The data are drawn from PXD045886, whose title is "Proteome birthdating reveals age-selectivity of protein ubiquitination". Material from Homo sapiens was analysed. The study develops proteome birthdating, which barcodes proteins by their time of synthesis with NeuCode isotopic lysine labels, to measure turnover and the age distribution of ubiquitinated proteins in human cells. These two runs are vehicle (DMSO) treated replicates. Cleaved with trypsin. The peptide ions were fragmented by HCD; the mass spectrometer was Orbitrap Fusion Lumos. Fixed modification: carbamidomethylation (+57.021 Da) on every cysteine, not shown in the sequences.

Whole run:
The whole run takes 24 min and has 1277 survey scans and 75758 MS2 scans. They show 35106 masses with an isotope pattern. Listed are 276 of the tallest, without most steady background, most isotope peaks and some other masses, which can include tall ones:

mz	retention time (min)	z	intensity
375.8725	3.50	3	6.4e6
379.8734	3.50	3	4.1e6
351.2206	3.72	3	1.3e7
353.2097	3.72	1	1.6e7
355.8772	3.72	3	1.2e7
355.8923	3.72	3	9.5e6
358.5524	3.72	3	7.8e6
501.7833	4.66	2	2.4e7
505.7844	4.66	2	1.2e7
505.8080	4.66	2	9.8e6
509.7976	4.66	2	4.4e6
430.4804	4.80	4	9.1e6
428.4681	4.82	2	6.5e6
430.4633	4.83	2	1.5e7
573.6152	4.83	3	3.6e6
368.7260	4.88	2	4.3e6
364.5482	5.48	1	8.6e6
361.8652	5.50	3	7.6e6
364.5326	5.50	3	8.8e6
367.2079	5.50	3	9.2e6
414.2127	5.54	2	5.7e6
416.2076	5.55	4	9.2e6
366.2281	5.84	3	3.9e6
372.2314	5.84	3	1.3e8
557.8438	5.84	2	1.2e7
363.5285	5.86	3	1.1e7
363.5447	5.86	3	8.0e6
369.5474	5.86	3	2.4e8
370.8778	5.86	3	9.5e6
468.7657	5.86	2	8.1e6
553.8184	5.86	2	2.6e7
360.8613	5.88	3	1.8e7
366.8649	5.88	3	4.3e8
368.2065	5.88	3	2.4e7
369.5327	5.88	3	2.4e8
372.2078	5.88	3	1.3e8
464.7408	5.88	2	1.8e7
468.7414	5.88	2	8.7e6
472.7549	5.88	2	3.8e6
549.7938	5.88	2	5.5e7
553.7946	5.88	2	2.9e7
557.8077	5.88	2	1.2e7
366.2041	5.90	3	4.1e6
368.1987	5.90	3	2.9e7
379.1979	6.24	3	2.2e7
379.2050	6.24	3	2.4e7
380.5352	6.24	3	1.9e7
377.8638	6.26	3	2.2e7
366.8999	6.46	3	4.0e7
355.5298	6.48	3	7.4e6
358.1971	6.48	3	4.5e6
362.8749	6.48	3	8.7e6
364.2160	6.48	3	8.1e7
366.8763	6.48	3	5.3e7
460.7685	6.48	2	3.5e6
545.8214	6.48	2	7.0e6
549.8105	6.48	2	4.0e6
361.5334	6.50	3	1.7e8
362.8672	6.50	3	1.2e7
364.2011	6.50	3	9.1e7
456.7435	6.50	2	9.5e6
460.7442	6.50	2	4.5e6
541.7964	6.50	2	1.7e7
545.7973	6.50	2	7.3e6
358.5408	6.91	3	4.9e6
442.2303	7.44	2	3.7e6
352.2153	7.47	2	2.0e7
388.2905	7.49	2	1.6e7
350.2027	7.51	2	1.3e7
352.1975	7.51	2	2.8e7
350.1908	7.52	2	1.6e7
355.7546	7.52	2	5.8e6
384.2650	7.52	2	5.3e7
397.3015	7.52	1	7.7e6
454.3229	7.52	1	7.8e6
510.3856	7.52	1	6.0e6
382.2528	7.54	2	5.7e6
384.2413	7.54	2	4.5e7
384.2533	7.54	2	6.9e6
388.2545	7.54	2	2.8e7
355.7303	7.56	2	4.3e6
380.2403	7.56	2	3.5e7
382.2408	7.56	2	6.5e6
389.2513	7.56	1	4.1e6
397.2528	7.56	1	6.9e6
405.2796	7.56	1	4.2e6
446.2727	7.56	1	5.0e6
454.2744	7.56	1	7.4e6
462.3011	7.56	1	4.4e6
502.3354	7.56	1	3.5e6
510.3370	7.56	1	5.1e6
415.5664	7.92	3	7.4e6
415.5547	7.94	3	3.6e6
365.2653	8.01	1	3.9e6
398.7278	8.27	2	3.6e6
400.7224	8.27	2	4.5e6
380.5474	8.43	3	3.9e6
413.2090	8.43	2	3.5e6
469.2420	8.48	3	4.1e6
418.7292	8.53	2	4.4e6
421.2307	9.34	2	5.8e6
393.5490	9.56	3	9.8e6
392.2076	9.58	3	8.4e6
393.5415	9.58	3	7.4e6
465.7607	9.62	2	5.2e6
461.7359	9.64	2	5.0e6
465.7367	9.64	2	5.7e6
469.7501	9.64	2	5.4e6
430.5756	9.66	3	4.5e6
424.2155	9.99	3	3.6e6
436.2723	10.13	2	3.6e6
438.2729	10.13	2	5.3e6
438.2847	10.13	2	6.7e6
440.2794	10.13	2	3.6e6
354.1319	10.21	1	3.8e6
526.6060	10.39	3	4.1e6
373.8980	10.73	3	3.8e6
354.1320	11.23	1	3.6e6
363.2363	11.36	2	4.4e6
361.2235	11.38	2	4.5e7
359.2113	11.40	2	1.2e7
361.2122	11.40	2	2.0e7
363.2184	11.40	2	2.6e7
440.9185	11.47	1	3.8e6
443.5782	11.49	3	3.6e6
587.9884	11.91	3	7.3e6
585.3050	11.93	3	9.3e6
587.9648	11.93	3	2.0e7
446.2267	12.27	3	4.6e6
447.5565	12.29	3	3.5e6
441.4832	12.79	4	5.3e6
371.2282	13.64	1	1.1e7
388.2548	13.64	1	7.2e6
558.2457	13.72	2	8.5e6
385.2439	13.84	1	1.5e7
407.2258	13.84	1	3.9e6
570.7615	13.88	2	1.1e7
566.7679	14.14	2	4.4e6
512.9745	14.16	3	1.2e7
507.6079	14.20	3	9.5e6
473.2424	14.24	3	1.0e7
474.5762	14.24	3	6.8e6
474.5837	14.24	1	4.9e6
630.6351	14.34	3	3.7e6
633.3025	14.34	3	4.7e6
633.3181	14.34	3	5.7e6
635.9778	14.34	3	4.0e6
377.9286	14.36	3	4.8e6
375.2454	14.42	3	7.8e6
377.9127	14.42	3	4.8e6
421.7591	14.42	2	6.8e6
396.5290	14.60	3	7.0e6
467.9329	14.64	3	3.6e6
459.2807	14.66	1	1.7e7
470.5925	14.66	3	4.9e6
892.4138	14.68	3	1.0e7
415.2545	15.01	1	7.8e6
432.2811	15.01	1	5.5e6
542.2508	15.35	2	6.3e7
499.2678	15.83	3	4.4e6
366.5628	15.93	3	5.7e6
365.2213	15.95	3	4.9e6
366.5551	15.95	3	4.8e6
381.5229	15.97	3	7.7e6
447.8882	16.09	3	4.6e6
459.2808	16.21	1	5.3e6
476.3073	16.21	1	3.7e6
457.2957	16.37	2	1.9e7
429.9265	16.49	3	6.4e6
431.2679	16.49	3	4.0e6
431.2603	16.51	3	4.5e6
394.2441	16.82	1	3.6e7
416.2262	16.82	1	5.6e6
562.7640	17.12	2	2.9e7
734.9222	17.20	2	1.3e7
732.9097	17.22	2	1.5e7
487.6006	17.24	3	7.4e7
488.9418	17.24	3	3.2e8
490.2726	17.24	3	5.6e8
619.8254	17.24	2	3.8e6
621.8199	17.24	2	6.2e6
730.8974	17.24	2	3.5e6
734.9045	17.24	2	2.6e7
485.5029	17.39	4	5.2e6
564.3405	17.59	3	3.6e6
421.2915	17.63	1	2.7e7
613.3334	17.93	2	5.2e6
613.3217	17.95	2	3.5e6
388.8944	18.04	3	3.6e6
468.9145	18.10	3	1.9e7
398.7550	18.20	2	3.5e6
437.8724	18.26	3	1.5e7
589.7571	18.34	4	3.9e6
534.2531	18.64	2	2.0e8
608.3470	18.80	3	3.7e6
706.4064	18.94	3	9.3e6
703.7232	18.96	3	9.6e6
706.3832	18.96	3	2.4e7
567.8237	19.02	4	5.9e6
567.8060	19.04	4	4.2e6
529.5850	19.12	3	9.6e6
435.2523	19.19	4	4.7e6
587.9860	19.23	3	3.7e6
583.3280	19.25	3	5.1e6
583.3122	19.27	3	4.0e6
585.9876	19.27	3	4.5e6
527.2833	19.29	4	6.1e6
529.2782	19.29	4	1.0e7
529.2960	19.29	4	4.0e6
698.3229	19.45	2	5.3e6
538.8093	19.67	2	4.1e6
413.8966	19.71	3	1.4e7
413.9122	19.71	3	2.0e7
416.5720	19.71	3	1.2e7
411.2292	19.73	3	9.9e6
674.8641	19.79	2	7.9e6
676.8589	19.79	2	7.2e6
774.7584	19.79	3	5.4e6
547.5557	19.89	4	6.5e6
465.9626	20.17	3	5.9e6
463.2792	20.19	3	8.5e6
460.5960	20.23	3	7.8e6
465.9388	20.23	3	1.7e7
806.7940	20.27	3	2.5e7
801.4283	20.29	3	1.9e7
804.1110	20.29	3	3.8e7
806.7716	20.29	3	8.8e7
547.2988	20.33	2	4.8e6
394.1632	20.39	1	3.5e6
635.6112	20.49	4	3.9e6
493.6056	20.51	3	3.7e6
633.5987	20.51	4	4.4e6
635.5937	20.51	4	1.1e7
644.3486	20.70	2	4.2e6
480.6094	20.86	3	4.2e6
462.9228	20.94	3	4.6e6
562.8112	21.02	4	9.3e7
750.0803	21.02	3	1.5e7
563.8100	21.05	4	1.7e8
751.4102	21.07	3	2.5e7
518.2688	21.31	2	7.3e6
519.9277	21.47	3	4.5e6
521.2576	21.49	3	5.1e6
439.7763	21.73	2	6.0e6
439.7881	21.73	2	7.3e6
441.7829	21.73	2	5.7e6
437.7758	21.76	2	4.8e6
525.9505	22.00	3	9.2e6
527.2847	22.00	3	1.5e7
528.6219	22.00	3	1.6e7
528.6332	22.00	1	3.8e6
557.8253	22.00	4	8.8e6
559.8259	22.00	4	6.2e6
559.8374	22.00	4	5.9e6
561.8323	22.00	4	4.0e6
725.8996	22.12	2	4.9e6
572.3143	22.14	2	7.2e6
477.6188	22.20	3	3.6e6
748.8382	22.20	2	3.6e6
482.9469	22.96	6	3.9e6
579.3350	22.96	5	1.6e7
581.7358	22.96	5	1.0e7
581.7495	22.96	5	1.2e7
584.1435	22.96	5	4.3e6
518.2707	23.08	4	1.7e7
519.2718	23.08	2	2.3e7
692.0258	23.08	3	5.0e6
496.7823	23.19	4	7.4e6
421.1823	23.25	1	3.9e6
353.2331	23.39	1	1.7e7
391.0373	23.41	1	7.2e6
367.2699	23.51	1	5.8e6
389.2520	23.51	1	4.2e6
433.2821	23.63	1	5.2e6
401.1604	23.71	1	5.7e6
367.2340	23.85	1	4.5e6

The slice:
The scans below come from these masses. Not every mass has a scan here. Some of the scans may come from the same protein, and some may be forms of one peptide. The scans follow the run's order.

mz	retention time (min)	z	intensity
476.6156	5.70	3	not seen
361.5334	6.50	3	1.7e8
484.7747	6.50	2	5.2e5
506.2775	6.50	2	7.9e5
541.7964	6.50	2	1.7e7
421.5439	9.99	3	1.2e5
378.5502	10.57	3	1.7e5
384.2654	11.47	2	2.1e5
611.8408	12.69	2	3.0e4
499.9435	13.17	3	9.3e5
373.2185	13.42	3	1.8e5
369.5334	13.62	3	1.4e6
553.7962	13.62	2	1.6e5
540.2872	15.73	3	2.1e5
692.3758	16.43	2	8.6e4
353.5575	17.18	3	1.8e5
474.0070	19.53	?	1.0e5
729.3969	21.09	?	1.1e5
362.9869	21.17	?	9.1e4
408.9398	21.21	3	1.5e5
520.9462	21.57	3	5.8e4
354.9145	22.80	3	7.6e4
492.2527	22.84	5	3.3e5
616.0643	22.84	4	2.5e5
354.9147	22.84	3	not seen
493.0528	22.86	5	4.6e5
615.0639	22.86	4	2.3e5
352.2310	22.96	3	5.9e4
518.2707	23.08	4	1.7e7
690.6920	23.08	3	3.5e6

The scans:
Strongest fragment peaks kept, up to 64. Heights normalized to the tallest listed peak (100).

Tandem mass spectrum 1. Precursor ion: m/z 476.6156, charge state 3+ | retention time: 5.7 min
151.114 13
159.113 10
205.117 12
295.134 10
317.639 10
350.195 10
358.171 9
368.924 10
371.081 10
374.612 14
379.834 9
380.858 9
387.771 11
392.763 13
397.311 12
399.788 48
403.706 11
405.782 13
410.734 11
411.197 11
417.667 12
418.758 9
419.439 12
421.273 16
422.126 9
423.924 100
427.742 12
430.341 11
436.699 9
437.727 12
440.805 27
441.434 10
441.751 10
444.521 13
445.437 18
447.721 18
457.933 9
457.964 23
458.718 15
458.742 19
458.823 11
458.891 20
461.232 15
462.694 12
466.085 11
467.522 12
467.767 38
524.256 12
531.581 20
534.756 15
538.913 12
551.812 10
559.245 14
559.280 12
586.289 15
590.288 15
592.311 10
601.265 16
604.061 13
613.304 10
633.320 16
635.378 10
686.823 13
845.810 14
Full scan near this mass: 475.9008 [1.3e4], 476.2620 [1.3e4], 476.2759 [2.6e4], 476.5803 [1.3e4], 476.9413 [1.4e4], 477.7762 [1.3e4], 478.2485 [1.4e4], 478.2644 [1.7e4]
What each peak is: none
Proposed sequence: no peptide assigned

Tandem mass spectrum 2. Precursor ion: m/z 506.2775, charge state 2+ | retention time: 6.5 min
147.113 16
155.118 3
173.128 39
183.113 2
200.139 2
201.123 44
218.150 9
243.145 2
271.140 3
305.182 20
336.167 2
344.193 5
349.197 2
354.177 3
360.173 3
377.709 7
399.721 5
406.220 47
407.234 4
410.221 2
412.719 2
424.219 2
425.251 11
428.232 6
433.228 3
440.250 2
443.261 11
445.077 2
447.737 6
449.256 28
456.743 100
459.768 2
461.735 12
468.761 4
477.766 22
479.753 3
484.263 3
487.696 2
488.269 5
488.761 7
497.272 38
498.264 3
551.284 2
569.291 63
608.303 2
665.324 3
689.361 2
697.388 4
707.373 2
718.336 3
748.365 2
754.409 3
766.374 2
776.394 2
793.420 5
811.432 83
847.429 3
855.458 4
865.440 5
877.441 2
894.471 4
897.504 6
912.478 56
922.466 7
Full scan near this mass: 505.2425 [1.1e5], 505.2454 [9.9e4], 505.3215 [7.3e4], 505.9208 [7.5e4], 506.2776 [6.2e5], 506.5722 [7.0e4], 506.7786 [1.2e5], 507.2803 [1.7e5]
What each peak is:
147.113 → y1+
218.150 → y2+
305.182 → y3+
569.291 → y5+
811.432 → y6+
406.220 → y6++
912.478 → y7+
456.743 → y7++
201.123 → b2+
443.261 → b3+
707.373 → b5+
865.440 → b7+
433.228 → b7++
200.139 → y2-H2O+
551.284 → y5-H2O+
793.420 → y6-H2O+
894.471 → y7-H2O+
447.737 → y7-H2O++
183.113 → b2-H2O+
425.251 → b3-H2O+
689.361 → b5-H2O+
776.394 → b6-H2O+
847.429 → b7-H2O+
424.219 → b7-H2O++
173.128 → a2+
497.272 → precursor-H2O++
344.193 → internal-TK(+114.04)
608.303 → internal-TK(+114.04)YT
Proposed sequence: VTK(+114.04)YTSAK
Probability: 0.99
From: Histone H2B type 1-J (H2BC11, P06899) (or a close relative)

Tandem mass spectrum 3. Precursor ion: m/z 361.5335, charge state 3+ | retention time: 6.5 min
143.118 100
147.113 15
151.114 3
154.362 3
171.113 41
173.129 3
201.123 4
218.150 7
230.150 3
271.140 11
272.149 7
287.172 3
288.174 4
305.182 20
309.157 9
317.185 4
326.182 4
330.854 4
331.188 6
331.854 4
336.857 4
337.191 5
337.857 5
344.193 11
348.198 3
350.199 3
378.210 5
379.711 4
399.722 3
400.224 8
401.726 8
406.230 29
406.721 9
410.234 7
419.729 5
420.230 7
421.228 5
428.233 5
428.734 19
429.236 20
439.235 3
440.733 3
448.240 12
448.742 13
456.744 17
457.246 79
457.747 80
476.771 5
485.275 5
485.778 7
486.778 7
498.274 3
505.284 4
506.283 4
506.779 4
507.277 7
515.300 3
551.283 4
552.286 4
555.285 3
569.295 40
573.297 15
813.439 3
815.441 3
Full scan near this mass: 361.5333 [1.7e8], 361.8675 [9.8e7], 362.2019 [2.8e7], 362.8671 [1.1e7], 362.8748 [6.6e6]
Relative to scan 2, the neutral mass is about 71.04 Da heavier. The two peak together, so the shorter may have broken off the longer in the ion source. Shared peaks include scan 2's y1+, y2+, y3+, y5+ and y7++.
What each peak is:
147.113 → y1+
218.150 → y2+
305.182 → y3+
406.230 → y4+
569.295 → y5+
456.744 → y7++
506.283 → y8++
337.857 → y8+++
171.113 → b2+
201.123 → y2-NH3+
287.172 → y3-H2O+
551.283 → y5-H2O+
143.118 → a2+
Proposed sequence: AVTK(+114.04)YTSAK
Probability: 0.99
From: Histone H2B type 1-J (H2BC11, P06899) (or a close relative)

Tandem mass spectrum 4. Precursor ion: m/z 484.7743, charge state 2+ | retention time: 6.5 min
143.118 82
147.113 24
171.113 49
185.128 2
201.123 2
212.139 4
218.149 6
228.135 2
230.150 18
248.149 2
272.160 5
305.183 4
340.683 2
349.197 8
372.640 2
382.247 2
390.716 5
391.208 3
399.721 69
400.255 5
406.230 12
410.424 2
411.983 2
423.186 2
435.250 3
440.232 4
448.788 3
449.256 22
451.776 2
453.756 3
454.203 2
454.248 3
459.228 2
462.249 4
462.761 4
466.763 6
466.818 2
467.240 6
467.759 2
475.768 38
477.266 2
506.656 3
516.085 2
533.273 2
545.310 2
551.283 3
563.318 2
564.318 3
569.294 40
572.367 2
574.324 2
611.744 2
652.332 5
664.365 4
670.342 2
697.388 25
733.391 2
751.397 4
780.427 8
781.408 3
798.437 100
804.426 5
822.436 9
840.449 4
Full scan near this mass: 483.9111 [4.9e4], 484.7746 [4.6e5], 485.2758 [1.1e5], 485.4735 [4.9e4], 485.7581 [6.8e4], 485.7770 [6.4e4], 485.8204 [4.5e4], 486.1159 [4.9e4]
Against scan 3, this peptide measures about 114.04 Da lighter. Shared peaks include that scan's b2+, y1+, y2+, y3+, y4+ and y5+. Shifted by that mass, divided by the ion's charge: that scan's y7++ to 399.721, y8++ to 449.256.
What each peak is:
147.113 → y1+
218.149 → y2+
305.183 → y3+
406.230 → y4+
569.294 → y5+
697.388 → y6+
349.197 → y6++
798.437 → y7+
399.721 → y7++
449.256 → y8++
171.113 → b2+
272.160 → b3+
400.255 → b4+
563.318 → b5+
664.365 → b6+
751.397 → b7+
822.436 → b8+
201.123 → y2-NH3+
551.283 → y5-H2O+
340.683 → y6-NH3++
780.427 → y7-H2O+
781.408 → y7-NH3+
390.716 → y7-H2O++
391.208 → y7-NH3++
382.247 → b4-H2O+
545.310 → b5-H2O+
733.391 → b7-H2O+
804.426 → b8-H2O+
143.118 → a2+
475.768 → precursor-H2O++
212.139 → internal-TK-H2O
230.150 → internal-TK
423.186 → internal-YTSA
Proposed sequence: AVTKYTSAK
Probability: 0.99
From: Histone H2B type 1-J (H2BC11, P06899) (or a close relative)

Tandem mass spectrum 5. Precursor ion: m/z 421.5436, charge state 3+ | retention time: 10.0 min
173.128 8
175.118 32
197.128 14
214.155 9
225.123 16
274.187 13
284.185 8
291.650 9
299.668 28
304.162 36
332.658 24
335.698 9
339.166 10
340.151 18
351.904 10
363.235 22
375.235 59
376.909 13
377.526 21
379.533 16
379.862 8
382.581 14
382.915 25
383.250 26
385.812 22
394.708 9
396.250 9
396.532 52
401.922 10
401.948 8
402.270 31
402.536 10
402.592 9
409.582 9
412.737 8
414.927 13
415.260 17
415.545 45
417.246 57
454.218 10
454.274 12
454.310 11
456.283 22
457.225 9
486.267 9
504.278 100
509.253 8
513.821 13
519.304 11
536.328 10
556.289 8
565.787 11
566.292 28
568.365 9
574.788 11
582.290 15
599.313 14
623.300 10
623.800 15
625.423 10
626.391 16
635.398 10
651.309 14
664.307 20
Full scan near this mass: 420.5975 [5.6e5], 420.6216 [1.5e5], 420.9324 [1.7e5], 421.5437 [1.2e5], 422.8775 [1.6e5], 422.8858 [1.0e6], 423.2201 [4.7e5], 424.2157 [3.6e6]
What each peak is:
175.118 → y1+
304.162 → y2+
417.246 → y3+
504.278 → y4+
664.307 → y5+
332.658 → y5++
599.313 → b4+
486.267 → y4-H2O+
225.123 → b2-NH3+
339.166 → b3-H2O+
340.151 → b3-NH3+
582.290 → b4-NH3+
291.650 → b4-NH3++
214.155 → a2+
415.545 → precursor-H2O+++
Proposed sequence: QLDK(+114.04)CSIER
Probability: 0.98
From: MORC family CW-type zinc finger protein 3 (MORC3, Q14149)

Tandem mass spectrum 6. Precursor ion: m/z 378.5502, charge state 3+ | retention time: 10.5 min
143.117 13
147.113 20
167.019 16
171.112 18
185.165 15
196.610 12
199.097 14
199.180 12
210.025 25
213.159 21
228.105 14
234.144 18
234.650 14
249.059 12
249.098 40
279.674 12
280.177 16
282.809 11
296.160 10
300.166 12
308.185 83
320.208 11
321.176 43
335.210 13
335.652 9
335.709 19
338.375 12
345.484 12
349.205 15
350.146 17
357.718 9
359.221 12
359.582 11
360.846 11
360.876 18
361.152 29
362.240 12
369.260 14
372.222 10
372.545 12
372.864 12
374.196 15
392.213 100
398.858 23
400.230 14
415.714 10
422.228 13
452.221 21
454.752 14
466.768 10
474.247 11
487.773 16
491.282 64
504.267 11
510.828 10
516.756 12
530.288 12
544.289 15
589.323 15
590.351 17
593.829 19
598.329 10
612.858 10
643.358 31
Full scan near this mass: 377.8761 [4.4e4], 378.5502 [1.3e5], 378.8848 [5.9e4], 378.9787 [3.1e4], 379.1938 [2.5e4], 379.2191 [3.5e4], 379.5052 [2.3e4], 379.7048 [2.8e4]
What each peak is:
147.113 → y1+
234.144 → y2+
321.176 → y3+
392.213 → y4+
196.610 → y4++
491.282 → y5+
590.351 → y6+
171.112 → b2+
544.289 → b4+
643.358 → b5+
143.117 → a2+
372.545 → precursor-H2O+++
Proposed sequence: LGK(+114.04)MVVASSK
Probability: 0.99
From: C-1-tetrahydrofolate synthase, cytoplasmic (MTHFD1, P11586)

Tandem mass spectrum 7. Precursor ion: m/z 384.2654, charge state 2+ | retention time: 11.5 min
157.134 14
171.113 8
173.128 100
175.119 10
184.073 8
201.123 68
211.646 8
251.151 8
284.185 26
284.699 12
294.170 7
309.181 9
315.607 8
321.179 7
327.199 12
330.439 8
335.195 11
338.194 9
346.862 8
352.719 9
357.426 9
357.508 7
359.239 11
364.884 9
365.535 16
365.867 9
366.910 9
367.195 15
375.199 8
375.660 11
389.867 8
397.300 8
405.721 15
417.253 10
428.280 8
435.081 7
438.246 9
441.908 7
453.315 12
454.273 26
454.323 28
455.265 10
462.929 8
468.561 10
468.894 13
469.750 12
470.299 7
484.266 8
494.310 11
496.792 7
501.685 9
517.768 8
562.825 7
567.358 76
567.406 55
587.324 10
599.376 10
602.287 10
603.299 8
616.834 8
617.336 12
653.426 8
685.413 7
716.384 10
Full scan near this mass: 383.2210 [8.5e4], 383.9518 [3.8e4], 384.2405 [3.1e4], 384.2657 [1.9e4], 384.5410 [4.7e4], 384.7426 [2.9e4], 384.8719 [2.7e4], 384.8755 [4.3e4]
What each peak is:
397.300 → y3+
454.323 → y4+
567.406 → y5+
201.123 → b2+
599.376 → b6-H2O+
173.128 → a2+
Proposed sequence: SILGNK(+4.03)K(+4.03)
Probability: 0.95
From: Zinc finger protein 132 (ZNF132, P52740)

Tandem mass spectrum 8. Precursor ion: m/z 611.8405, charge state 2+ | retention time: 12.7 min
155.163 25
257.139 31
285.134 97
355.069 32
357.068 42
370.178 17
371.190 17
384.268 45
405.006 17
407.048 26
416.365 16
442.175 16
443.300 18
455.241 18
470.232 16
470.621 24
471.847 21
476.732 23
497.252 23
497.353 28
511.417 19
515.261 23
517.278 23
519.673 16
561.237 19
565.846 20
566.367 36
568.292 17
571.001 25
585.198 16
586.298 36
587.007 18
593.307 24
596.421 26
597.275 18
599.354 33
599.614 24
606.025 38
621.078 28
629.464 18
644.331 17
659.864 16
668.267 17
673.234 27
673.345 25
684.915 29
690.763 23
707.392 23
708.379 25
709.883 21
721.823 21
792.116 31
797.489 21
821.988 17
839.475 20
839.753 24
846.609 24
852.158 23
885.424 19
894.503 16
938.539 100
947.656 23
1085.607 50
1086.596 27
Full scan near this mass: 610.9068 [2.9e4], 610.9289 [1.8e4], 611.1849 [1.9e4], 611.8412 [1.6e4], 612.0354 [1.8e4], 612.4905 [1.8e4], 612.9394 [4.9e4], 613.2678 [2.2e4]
What each peak is:
839.475 → y8+
938.539 → y9+
1085.607 → y10+
285.134 → b2+
455.241 → b4+
257.139 → a2+
Proposed sequence: HFVALSTNTTK(+4.03)
Probability: 0.45
From: Glucose-6-phosphate isomerase (GPI, P06744), if the peptide is right

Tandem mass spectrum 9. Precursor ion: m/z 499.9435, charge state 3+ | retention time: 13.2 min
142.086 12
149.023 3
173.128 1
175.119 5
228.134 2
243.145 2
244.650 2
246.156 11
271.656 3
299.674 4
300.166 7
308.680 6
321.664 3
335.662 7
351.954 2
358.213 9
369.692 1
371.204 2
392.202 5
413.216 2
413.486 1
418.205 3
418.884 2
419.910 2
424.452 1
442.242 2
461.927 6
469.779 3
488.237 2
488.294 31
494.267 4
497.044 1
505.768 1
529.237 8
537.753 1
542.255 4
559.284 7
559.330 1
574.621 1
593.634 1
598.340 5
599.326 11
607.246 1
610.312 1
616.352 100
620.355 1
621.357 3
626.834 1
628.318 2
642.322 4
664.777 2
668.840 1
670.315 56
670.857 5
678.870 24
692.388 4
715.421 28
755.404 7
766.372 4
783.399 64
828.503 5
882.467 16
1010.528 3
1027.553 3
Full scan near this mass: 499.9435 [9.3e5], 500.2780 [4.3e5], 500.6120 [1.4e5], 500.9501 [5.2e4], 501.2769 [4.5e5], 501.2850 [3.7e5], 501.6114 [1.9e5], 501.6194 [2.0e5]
What each peak is:
175.119 → y1+
246.156 → y2+
488.294 → y3+
244.650 → y3++
616.352 → y4+
308.680 → y4++
715.421 → y5+
358.213 → y5++
828.503 → y6+
621.357 → y9++
678.870 → y10++
142.086 → b1+
413.216 → b3+
542.255 → b4+
670.315 → b5+
335.662 → b5++
783.399 → b6+
392.202 → b6++
882.467 → b7+
1010.528 → b8+
505.768 → b8++
626.834 → b9++
598.340 → y4-H2O+
599.326 → y4-NH3+
300.166 → y4-NH3++
766.372 → b6-NH3+
642.322 → a5+
755.404 → a6+
494.267 → precursor-NH3+++
228.134 → internal-VQ
371.204 → internal-QK(+114.04)
442.242 → internal-QK(+114.04)A
529.237 → internal-DREQ
Proposed sequence: (+42.01)-VDREQLVQK(+114.04)AR
Probability: 0.99
From: 14-3-3 protein gamma (YWHAG, P61981)

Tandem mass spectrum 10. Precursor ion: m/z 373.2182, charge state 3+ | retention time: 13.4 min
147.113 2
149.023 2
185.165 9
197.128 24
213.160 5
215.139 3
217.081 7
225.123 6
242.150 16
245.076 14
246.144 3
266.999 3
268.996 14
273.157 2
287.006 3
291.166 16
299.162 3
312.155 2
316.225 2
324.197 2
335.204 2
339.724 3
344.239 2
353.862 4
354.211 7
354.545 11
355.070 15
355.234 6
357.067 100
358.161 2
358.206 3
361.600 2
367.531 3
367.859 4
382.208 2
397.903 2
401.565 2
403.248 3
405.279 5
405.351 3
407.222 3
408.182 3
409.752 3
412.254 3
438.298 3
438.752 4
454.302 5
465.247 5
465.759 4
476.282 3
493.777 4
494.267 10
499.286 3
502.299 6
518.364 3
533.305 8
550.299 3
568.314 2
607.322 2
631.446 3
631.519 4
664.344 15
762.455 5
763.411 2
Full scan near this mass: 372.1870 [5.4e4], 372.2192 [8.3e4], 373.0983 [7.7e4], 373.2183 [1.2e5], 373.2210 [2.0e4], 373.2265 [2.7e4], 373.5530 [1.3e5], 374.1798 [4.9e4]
What each peak is:
147.113 → y1+
291.166 → y3+
533.305 → y4+
664.344 → y5+
763.411 → y6+
382.208 → y6++
438.752 → y7++
242.150 → b2+
355.234 → b3+
454.302 → b4+
273.157 → y3-H2O+
493.777 → y8-H2O++
494.267 → y8-NH3++
225.123 → b2-NH3+
568.314 → b5-NH3+
Proposed sequence: LQLVMK(+114.04)SGK
Probability: 0.99
From: Large ribosomal subunit protein eL30 (RPL30, P62888)

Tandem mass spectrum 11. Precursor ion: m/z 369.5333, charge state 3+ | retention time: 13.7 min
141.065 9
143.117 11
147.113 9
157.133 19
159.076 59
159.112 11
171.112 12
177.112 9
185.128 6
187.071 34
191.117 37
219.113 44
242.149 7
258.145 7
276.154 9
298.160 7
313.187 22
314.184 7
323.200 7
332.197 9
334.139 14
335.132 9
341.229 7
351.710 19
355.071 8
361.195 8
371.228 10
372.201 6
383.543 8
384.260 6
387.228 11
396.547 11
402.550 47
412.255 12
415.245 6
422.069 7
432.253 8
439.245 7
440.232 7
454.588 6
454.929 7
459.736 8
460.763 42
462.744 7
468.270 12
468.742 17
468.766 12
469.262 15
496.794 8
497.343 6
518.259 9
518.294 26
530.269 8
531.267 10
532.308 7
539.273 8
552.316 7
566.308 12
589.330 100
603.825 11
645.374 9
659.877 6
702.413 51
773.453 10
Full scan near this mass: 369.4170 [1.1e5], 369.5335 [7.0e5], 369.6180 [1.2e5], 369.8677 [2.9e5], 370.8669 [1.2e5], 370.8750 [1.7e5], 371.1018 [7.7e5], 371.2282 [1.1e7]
What each peak is:
147.113 → y1+
276.154 → y2+
518.294 → y3+
589.330 → y4+
702.413 → y5+
351.710 → y5++
773.453 → y6+
387.228 → y6++
460.763 → y7++
187.071 → b2+
334.139 → b3+
518.259 → b5+
258.145 → y2-H2O+
159.076 → a2+
157.133 → internal-AL-CO
185.128 → internal-AL
191.117 → internal-AF-CO
219.113 → internal-AF
314.184 → internal-AK(+114.04)
332.197 → internal-FAL
Proposed sequence: DAFALAK(+114.04)EK
Probability: 0.99
From: 26S proteasome regulatory subunit 6A (PSMC3, P17980)

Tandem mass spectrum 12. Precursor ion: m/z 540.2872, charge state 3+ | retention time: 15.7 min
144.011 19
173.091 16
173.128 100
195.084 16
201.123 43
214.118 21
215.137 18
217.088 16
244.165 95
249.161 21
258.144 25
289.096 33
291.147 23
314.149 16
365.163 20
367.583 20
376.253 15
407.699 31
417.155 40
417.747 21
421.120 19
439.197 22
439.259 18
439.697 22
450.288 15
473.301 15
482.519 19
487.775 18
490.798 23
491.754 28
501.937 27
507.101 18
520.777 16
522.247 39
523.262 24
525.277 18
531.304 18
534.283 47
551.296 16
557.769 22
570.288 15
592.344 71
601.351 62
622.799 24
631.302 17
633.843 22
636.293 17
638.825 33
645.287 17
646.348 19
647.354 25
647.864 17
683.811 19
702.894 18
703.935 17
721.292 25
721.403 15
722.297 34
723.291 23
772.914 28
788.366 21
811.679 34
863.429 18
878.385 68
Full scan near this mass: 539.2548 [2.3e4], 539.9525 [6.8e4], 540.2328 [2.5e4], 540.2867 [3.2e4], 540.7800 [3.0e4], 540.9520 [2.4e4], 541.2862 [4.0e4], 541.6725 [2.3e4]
What each peak is: none
Proposed sequence: unassigned

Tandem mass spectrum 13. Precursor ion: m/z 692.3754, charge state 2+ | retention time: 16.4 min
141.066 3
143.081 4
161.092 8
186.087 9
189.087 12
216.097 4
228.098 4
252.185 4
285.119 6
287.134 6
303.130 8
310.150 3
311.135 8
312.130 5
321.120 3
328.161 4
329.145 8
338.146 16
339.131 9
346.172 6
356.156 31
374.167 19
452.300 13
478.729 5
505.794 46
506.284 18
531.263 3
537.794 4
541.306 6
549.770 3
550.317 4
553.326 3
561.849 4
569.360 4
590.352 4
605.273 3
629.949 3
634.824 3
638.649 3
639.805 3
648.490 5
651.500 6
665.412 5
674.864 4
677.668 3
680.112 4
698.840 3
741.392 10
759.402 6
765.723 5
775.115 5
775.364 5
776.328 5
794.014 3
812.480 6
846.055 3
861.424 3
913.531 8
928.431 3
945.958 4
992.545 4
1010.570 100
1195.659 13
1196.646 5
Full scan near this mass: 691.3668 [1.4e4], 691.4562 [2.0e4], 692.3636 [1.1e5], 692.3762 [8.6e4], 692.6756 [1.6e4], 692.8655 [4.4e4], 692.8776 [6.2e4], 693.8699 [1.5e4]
What each peak is:
252.185 → y2+
452.300 → y4+
665.412 → y6+
812.480 → y7+
913.531 → y8+
1010.570 → y9+
505.794 → y9++
1195.659 → y12+
189.087 → b2+
303.130 → b4+
374.167 → b5+
228.098 → b3-H2O+
285.119 → b4-H2O+
356.156 → b5-H2O+
161.092 → a2+
346.172 → a5+
186.087 → internal-GGA
216.097 → internal-TGG
287.134 → internal-TGGA
Proposed sequence: STGGAPTFNVTVTK(+4.03)
Probability: 0.99
From: Profilin-1 (PFN1, P07737)

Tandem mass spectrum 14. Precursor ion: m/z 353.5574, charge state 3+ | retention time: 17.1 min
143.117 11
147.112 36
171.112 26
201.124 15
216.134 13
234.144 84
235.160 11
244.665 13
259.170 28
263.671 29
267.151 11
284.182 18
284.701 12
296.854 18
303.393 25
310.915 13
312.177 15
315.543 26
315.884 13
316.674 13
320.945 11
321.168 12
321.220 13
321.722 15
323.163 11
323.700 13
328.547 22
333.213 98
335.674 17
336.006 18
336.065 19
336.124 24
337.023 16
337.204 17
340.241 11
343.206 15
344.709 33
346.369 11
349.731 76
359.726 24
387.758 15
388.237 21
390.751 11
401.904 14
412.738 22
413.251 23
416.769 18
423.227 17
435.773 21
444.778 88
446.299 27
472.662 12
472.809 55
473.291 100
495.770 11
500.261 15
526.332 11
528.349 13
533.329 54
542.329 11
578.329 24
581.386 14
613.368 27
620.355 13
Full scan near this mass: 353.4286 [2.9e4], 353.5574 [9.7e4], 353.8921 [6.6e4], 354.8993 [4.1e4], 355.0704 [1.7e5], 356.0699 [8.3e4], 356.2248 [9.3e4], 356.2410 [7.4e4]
What each peak is:
147.112 → y1+
234.144 → y2+
333.213 → y3+
446.299 → y4+
533.329 → y5+
388.237 → y6++
444.778 → y7++
296.854 → y7+++
473.291 → y8++
171.112 → b2+
526.332 → b4+
263.671 → b4++
613.368 → b5+
216.134 → y2-H2O+
435.773 → y7-H2O++
143.117 → a2+
201.124 → internal-SL
413.251 → internal-GLK(+114.04)
542.329 → internal-K(+114.04)SLV
Proposed sequence: LGLK(+114.04)SLVSK
Probability: 0.75
Alternative assignments: LGIK(+114.04)SLVSK (prob. 0.25)
I/L variants: identical fragment masses.
From: Histone H1.4 (H1-4, P10412) (or a close relative)

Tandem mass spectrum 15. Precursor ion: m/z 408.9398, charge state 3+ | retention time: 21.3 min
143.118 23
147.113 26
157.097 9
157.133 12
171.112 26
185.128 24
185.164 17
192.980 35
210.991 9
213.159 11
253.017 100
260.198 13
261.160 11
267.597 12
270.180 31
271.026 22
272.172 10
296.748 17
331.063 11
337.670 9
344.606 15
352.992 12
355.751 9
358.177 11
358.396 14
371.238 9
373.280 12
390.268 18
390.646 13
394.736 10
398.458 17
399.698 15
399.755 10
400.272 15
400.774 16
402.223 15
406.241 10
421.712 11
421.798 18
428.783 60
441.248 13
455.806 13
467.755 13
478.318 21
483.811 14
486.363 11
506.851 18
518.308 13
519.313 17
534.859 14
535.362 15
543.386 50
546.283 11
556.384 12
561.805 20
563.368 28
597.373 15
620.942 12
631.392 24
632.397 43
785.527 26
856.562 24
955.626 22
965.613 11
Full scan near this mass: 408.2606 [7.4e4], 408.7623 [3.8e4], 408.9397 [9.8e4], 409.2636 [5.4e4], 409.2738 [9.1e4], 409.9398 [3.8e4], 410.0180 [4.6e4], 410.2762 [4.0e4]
What each peak is:
147.113 → y1+
260.198 → y2+
373.280 → y3+
486.363 → y4+
543.386 → y5+
785.527 → y6+
856.562 → y7+
428.783 → y7++
955.626 → y8+
478.318 → y8++
534.859 → y9++
563.368 → y10++
157.097 → b2+
270.180 → b3+
965.613 → b9+
535.362 → y9++ iso1
Proposed sequence: VGLVAK(+114.04)GLLLK
Probability: 0.99
From: Interleukin enhancer-binding factor 3 (ILF3, Q12906)

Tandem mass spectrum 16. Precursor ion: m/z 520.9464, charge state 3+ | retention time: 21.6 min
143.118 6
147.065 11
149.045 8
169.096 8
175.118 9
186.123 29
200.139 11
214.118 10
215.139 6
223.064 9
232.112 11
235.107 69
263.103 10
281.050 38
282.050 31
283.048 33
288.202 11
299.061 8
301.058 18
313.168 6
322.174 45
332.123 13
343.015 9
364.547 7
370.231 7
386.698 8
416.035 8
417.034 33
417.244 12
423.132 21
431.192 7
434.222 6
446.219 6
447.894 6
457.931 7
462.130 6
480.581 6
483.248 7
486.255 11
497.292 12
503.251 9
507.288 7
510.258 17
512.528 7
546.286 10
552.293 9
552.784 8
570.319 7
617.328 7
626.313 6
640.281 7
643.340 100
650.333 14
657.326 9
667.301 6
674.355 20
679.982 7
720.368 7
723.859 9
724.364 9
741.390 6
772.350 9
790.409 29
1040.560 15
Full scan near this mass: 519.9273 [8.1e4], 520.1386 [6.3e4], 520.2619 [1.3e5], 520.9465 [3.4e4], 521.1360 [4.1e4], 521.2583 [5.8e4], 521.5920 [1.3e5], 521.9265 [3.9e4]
What each peak is: none
Proposed sequence: no reliable match

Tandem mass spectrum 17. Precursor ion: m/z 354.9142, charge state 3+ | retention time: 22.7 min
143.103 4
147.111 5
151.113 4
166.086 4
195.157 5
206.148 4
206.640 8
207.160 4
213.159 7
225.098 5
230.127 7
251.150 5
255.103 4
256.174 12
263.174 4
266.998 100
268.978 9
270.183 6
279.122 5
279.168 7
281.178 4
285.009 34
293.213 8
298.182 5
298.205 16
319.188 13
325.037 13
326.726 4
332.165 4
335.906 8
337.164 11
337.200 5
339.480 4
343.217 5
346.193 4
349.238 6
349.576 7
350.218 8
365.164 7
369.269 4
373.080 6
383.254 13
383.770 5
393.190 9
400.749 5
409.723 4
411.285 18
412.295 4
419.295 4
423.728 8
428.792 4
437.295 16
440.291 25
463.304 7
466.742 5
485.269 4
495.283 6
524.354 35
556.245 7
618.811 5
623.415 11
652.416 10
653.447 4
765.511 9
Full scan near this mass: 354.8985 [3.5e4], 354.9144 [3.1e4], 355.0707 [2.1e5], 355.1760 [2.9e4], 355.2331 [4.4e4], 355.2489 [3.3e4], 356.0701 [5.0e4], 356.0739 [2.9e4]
What each peak is:
298.205 → y2+
411.285 → y3+
206.148 → y3++
437.295 → y7++
335.906 → y8+++
440.291 → b4+
270.183 → b5++
326.726 → b6++
281.178 → y2-NH3+
412.295 → a4+
349.238 → precursor-NH3+++
Proposed sequence: GK(+4.03)LHVLLFK(+4.03)
Probability: 0.95
From: Caveolae-associated protein 3 (CAVIN3, Q969G5)

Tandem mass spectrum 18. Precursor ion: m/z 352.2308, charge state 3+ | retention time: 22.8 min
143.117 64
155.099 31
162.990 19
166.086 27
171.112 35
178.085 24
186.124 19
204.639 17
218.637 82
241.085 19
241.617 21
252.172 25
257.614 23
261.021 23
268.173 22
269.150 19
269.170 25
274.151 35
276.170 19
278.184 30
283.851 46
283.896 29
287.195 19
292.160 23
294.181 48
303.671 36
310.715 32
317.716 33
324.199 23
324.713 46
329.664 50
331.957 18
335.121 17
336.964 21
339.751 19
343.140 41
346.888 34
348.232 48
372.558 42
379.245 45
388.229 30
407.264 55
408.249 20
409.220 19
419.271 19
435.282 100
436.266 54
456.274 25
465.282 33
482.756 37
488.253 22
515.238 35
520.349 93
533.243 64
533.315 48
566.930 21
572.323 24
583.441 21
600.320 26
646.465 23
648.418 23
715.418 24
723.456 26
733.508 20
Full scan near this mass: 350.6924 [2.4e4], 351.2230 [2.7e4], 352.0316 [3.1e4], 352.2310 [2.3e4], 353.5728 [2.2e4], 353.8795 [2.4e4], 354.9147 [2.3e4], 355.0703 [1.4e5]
What each peak is:
294.181 → y2+
407.264 → y3+
520.349 → y4+
435.282 → y7++
186.124 → b2+
436.266 → b4+
218.637 → b4++
268.173 → b5++
648.418 → b6+
324.713 → b6++
276.170 → y2-H2O+
379.245 → internal-KLH
Proposed sequence: GKLHVLLFK
Probability: 0.98
From: Caveolae-associated protein 3 (CAVIN3, Q969G5)

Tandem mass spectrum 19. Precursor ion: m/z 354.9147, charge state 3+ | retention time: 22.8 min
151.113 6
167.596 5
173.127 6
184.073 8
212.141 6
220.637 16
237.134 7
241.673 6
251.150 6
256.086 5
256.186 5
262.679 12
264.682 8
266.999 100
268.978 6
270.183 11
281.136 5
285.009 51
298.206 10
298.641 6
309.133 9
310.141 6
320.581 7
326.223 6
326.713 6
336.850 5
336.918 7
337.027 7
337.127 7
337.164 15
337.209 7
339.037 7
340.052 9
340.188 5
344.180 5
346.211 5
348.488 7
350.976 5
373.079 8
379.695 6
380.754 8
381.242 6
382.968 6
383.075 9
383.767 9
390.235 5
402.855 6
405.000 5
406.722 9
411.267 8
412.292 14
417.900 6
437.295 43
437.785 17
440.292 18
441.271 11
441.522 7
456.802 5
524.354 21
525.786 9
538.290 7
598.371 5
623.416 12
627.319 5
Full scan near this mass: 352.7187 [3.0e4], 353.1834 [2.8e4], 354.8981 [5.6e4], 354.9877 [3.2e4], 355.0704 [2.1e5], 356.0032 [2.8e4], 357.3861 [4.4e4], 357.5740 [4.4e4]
The same precursor as scan 17 and at about the same time. Shared peaks include that scan's b4+, b5++, y2+ and y7++.
What each peak is:
298.206 → y2+
380.754 → y6++
437.295 → y7++
440.292 → b4+
270.183 → b5++
456.802 → b8++
Proposed sequence: GK(+4.03)LHVLLFK(+4.03)
Probability: 0.55
From: Caveolae-associated protein 3 (CAVIN3, Q969G5), if the peptide is right

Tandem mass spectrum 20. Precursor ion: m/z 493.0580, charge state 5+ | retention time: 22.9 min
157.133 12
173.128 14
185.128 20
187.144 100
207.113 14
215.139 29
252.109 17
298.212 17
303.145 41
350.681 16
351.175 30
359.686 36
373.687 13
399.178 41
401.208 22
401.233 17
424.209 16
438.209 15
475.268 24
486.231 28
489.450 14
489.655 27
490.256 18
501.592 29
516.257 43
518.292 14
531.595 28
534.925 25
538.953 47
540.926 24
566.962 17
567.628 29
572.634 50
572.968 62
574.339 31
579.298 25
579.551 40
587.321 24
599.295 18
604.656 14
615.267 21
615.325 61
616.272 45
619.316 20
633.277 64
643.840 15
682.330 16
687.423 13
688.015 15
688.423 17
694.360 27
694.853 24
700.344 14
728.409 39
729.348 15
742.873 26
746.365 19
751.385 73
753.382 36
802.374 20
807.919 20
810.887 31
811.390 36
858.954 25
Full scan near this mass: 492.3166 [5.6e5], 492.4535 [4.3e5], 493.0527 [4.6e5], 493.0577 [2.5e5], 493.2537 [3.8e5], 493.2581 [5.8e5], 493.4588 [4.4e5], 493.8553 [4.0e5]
What each peak is:
401.233 → y3+
516.257 → y4+
615.325 → y5+
728.409 → y6+
518.292 → y9++
643.840 → y11++
694.360 → y12++
751.385 → y13++
807.919 → y14++
538.953 → y14+++
572.634 → y15+++
399.178 → b3+
633.277 → b5+
746.365 → b6+
373.687 → b6++
424.209 → b7++
810.887 → b14++
540.926 → b14+++
742.873 → y13-NH3++
615.267 → b5-H2O+
579.298 → b10-H2O++
802.374 → b14-NH3++
489.450 → precursor-H2O^5
489.655 → precursor-NH3^5
187.144 → internal-LT-CO
215.139 → internal-LT
252.109 → internal-NH
572.968 → y15+++ iso1
811.390 → b14++ iso1
Proposed sequence: FNHFSLTLNTNHGHILVDYSK(+4.03)
Probability: 0.99
From: Glucose-6-phosphate isomerase (GPI, P06744)

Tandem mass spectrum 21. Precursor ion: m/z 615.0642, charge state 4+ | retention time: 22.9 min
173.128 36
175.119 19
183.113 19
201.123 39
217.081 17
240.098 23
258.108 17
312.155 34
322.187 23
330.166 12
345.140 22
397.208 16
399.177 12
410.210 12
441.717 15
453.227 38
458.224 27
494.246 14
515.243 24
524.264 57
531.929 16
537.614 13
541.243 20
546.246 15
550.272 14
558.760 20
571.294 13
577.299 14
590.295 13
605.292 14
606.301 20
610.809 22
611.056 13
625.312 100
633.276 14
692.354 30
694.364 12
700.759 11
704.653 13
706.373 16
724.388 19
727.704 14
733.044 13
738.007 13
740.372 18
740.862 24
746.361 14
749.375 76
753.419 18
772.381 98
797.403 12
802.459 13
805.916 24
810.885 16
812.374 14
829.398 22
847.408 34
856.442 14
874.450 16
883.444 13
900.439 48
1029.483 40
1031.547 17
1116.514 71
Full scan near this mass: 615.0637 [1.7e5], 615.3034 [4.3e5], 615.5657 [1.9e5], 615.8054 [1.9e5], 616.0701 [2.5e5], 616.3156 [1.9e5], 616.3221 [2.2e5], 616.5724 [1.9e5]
Compared with scan 20, the neutral mass is about 4.03 Da lighter. The peaks in common include scan 20's b3+, b5+, b6+ and b14++. Moved by the same mass, divided by the ion's charge: that scan's y3+ to 397.208, y6+ to 724.388, y12++ to 692.354, y13++ to 749.375, y14++ to 805.916.
What each peak is:
397.208 → y3+
724.388 → y6+
1031.547 → y9+
692.354 → y12++
749.375 → y13++
805.916 → y14++
537.614 → y14+++
856.442 → y15++
571.294 → y15+++
399.177 → b3+
546.246 → b4+
633.276 → b5+
746.361 → b6+
847.408 → b7+
810.885 → b14++
706.373 → y6-H2O+
740.372 → y13-H2O++
740.862 → y13-NH3++
797.403 → y14-NH3++
829.398 → b7-H2O+
610.809 → precursor-NH3++++
611.056 → precursor-NH3++++ iso1
Proposed sequence: FNHFSLTLNTNHGHILVDYSK
Probability: 0.98
From: Glucose-6-phosphate isomerase (GPI, P06744)

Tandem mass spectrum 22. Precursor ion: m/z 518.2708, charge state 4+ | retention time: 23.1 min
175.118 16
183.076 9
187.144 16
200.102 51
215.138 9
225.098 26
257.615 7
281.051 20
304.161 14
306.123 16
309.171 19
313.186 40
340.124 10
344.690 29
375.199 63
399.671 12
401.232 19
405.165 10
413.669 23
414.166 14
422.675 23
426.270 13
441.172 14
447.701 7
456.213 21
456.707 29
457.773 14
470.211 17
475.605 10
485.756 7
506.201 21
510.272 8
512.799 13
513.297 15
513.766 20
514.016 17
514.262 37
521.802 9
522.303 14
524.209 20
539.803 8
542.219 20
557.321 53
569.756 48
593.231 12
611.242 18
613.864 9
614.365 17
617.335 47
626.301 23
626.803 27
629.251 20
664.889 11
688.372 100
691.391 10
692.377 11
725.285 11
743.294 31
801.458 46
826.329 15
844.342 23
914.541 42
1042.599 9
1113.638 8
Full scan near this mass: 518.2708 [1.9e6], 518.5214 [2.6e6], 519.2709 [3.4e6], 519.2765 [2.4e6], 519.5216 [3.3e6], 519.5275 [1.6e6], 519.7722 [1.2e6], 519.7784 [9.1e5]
What each peak is:
175.118 → y1+
304.161 → y2+
375.199 → y3+
617.335 → y4+
309.171 → y4++
688.372 → y5+
344.690 → y5++
801.458 → y6+
401.232 → y6++
914.541 → y7+
457.773 → y7++
1042.599 → y8+
521.802 → y8++
1113.638 → y9+
557.321 → y9++
613.864 → y10++
225.098 → b2+
340.124 → b3+
441.172 → b4+
542.219 → b5+
629.251 → b6+
743.294 → b7+
844.342 → b8+
422.675 → b8++
512.799 → y8-H2O++
524.209 → b5-H2O+
611.242 → b6-H2O+
306.123 → b6-H2O++
725.285 → b7-H2O+
826.329 → b8-H2O+
413.669 → b8-H2O++
414.166 → b8-NH3++
470.211 → b9-H2O++
569.756 → b11-H2O++
626.301 → b12-H2O++
513.766 → precursor-H2O++++
514.016 → precursor-NH3++++
187.144 → internal-TL-CO
200.102 → internal-AQ
215.138 → internal-TL
313.186 → internal-LAQ
426.270 → internal-LAQL
514.262 → internal-AK(+114.04)AE
513.297 → y8-H2O++ iso1
626.803 → b12-H2O++ iso1
Proposed sequence: SHDTTSNTLAQLLAK(+114.04)AER
Probability: 0.99
From: Caveolae-associated protein 3 (CAVIN3, Q969G5)

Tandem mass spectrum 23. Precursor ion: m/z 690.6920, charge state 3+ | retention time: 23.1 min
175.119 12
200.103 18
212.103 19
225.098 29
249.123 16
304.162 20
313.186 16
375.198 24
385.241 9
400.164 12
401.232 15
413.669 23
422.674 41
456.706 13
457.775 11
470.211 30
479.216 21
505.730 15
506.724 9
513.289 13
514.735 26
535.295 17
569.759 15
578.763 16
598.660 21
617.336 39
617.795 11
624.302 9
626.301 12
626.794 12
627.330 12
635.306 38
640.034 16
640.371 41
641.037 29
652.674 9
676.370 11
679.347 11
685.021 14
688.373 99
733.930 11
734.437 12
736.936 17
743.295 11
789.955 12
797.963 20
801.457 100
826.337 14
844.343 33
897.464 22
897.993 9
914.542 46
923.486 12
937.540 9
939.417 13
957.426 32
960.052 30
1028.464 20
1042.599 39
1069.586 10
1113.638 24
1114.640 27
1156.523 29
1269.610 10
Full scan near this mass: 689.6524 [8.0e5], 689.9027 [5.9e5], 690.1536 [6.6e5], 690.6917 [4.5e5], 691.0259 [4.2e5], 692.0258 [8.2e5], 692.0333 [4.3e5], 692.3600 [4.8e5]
Same neutral mass as scan 22, in a different charge state and at about the same time. Recurring here: that scan's y4+, y5+, y6+, y6++, y7+, y7++, y8+ and y9+.
What each peak is:
175.119 → y1+
304.162 → y2+
375.198 → y3+
617.336 → y4+
688.373 → y5+
801.457 → y6+
401.232 → y6++
914.542 → y7+
457.775 → y7++
1042.599 → y8+
1113.638 → y9+
923.486 → y16++
225.098 → b2+
743.295 → b7+
844.343 → b8+
422.674 → b8++
957.426 → b9+
479.216 → b9++
1028.464 → b10+
514.735 → b10++
1156.523 → b11+
578.763 → b11++
1269.610 → b12+
635.306 → b12++
513.289 → y8-NH3++
826.337 → b8-H2O+
413.669 → b8-H2O++
939.417 → b9-H2O+
470.211 → b9-H2O++
505.730 → b10-H2O++
569.759 → b11-H2O++
626.301 → b12-H2O++
626.794 → b12-NH3++
685.021 → precursor-NH3+++
200.103 → internal-AQ
313.186 → internal-LAQ
1114.640 → y9+ iso1
Proposed sequence: SHDTTSNTLAQLLAK(+114.04)AER
Probability: 0.99
From: Caveolae-associated protein 3 (CAVIN3, Q969G5)

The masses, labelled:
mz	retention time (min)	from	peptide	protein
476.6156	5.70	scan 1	unknown	-
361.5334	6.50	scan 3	AVTK(+114.04)YTSAK	H2BC11 (or a close relative)
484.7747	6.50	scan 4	AVTKYTSAK	H2BC11 (or a close relative)
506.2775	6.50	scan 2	VTK(+114.04)YTSAK	H2BC11 (or a close relative)
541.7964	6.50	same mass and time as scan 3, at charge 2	AVTK(+114.04)YTSAK	H2BC11 (or a close relative)
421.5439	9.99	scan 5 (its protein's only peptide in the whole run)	QLDK(+114.04)CSIER	MORC3 (rests on one peptide)
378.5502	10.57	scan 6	LGK(+114.04)MVVASSK	MTHFD1
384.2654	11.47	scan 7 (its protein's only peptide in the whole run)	SILGNK(+4.03)K(+4.03)	ZNF132 (rests on one peptide)
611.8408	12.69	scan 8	HFVALSTNTTK(+4.03) (only a guess)	GPI, if the peptide is right
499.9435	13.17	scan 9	(+42.01)-VDREQLVQK(+114.04)AR	YWHAG
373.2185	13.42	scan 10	LQLVMK(+114.04)SGK	RPL30
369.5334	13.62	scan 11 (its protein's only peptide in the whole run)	DAFALAK(+114.04)EK	PSMC3 (rests on one peptide)
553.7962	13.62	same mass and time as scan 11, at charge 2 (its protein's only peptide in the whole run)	DAFALAK(+114.04)EK	PSMC3 (rests on one peptide)
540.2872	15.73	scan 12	unknown	-
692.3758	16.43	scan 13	STGGAPTFNVTVTK(+4.03)	PFN1
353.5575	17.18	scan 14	LGLK(+114.04)SLVSK (I or L uncertain)	H1-4 (or a close relative)
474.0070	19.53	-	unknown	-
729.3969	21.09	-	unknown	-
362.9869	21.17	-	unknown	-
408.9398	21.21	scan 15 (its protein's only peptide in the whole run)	VGLVAK(+114.04)GLLLK	ILF3 (rests on one peptide)
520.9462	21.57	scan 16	unknown	-
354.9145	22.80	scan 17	GK(+4.03)LHVLLFK(+4.03)	CAVIN3
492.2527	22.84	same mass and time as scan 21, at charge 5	FNHFSLTLNTNHGHILVDYSK	GPI
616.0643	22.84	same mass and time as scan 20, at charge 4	FNHFSLTLNTNHGHILVDYSK(+4.03)	GPI
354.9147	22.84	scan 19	GK(+4.03)LHVLLFK(+4.03) (uncertain)	CAVIN3, if the peptide is right
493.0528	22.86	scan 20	FNHFSLTLNTNHGHILVDYSK(+4.03)	GPI
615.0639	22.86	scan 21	FNHFSLTLNTNHGHILVDYSK	GPI
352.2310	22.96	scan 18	GKLHVLLFK	CAVIN3
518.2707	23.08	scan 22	SHDTTSNTLAQLLAK(+114.04)AER	CAVIN3
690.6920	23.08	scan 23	SHDTTSNTLAQLLAK(+114.04)AER	CAVIN3

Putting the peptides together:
- Scans 2, 3 and 4: 2 peptides of Histone H2B type 1-J (H2BC11, P06899). These scans cover residues 118-126 of its 126 residues. Each could also come from a close relative.
- Scans 17, 18, 22 and 23: 2 peptides of Caveolae-associated protein 3 (CAVIN3, Q969G5). These scans cover residues 70-87 and 120-128 of its 261 residues. Scan 19 may belong here too.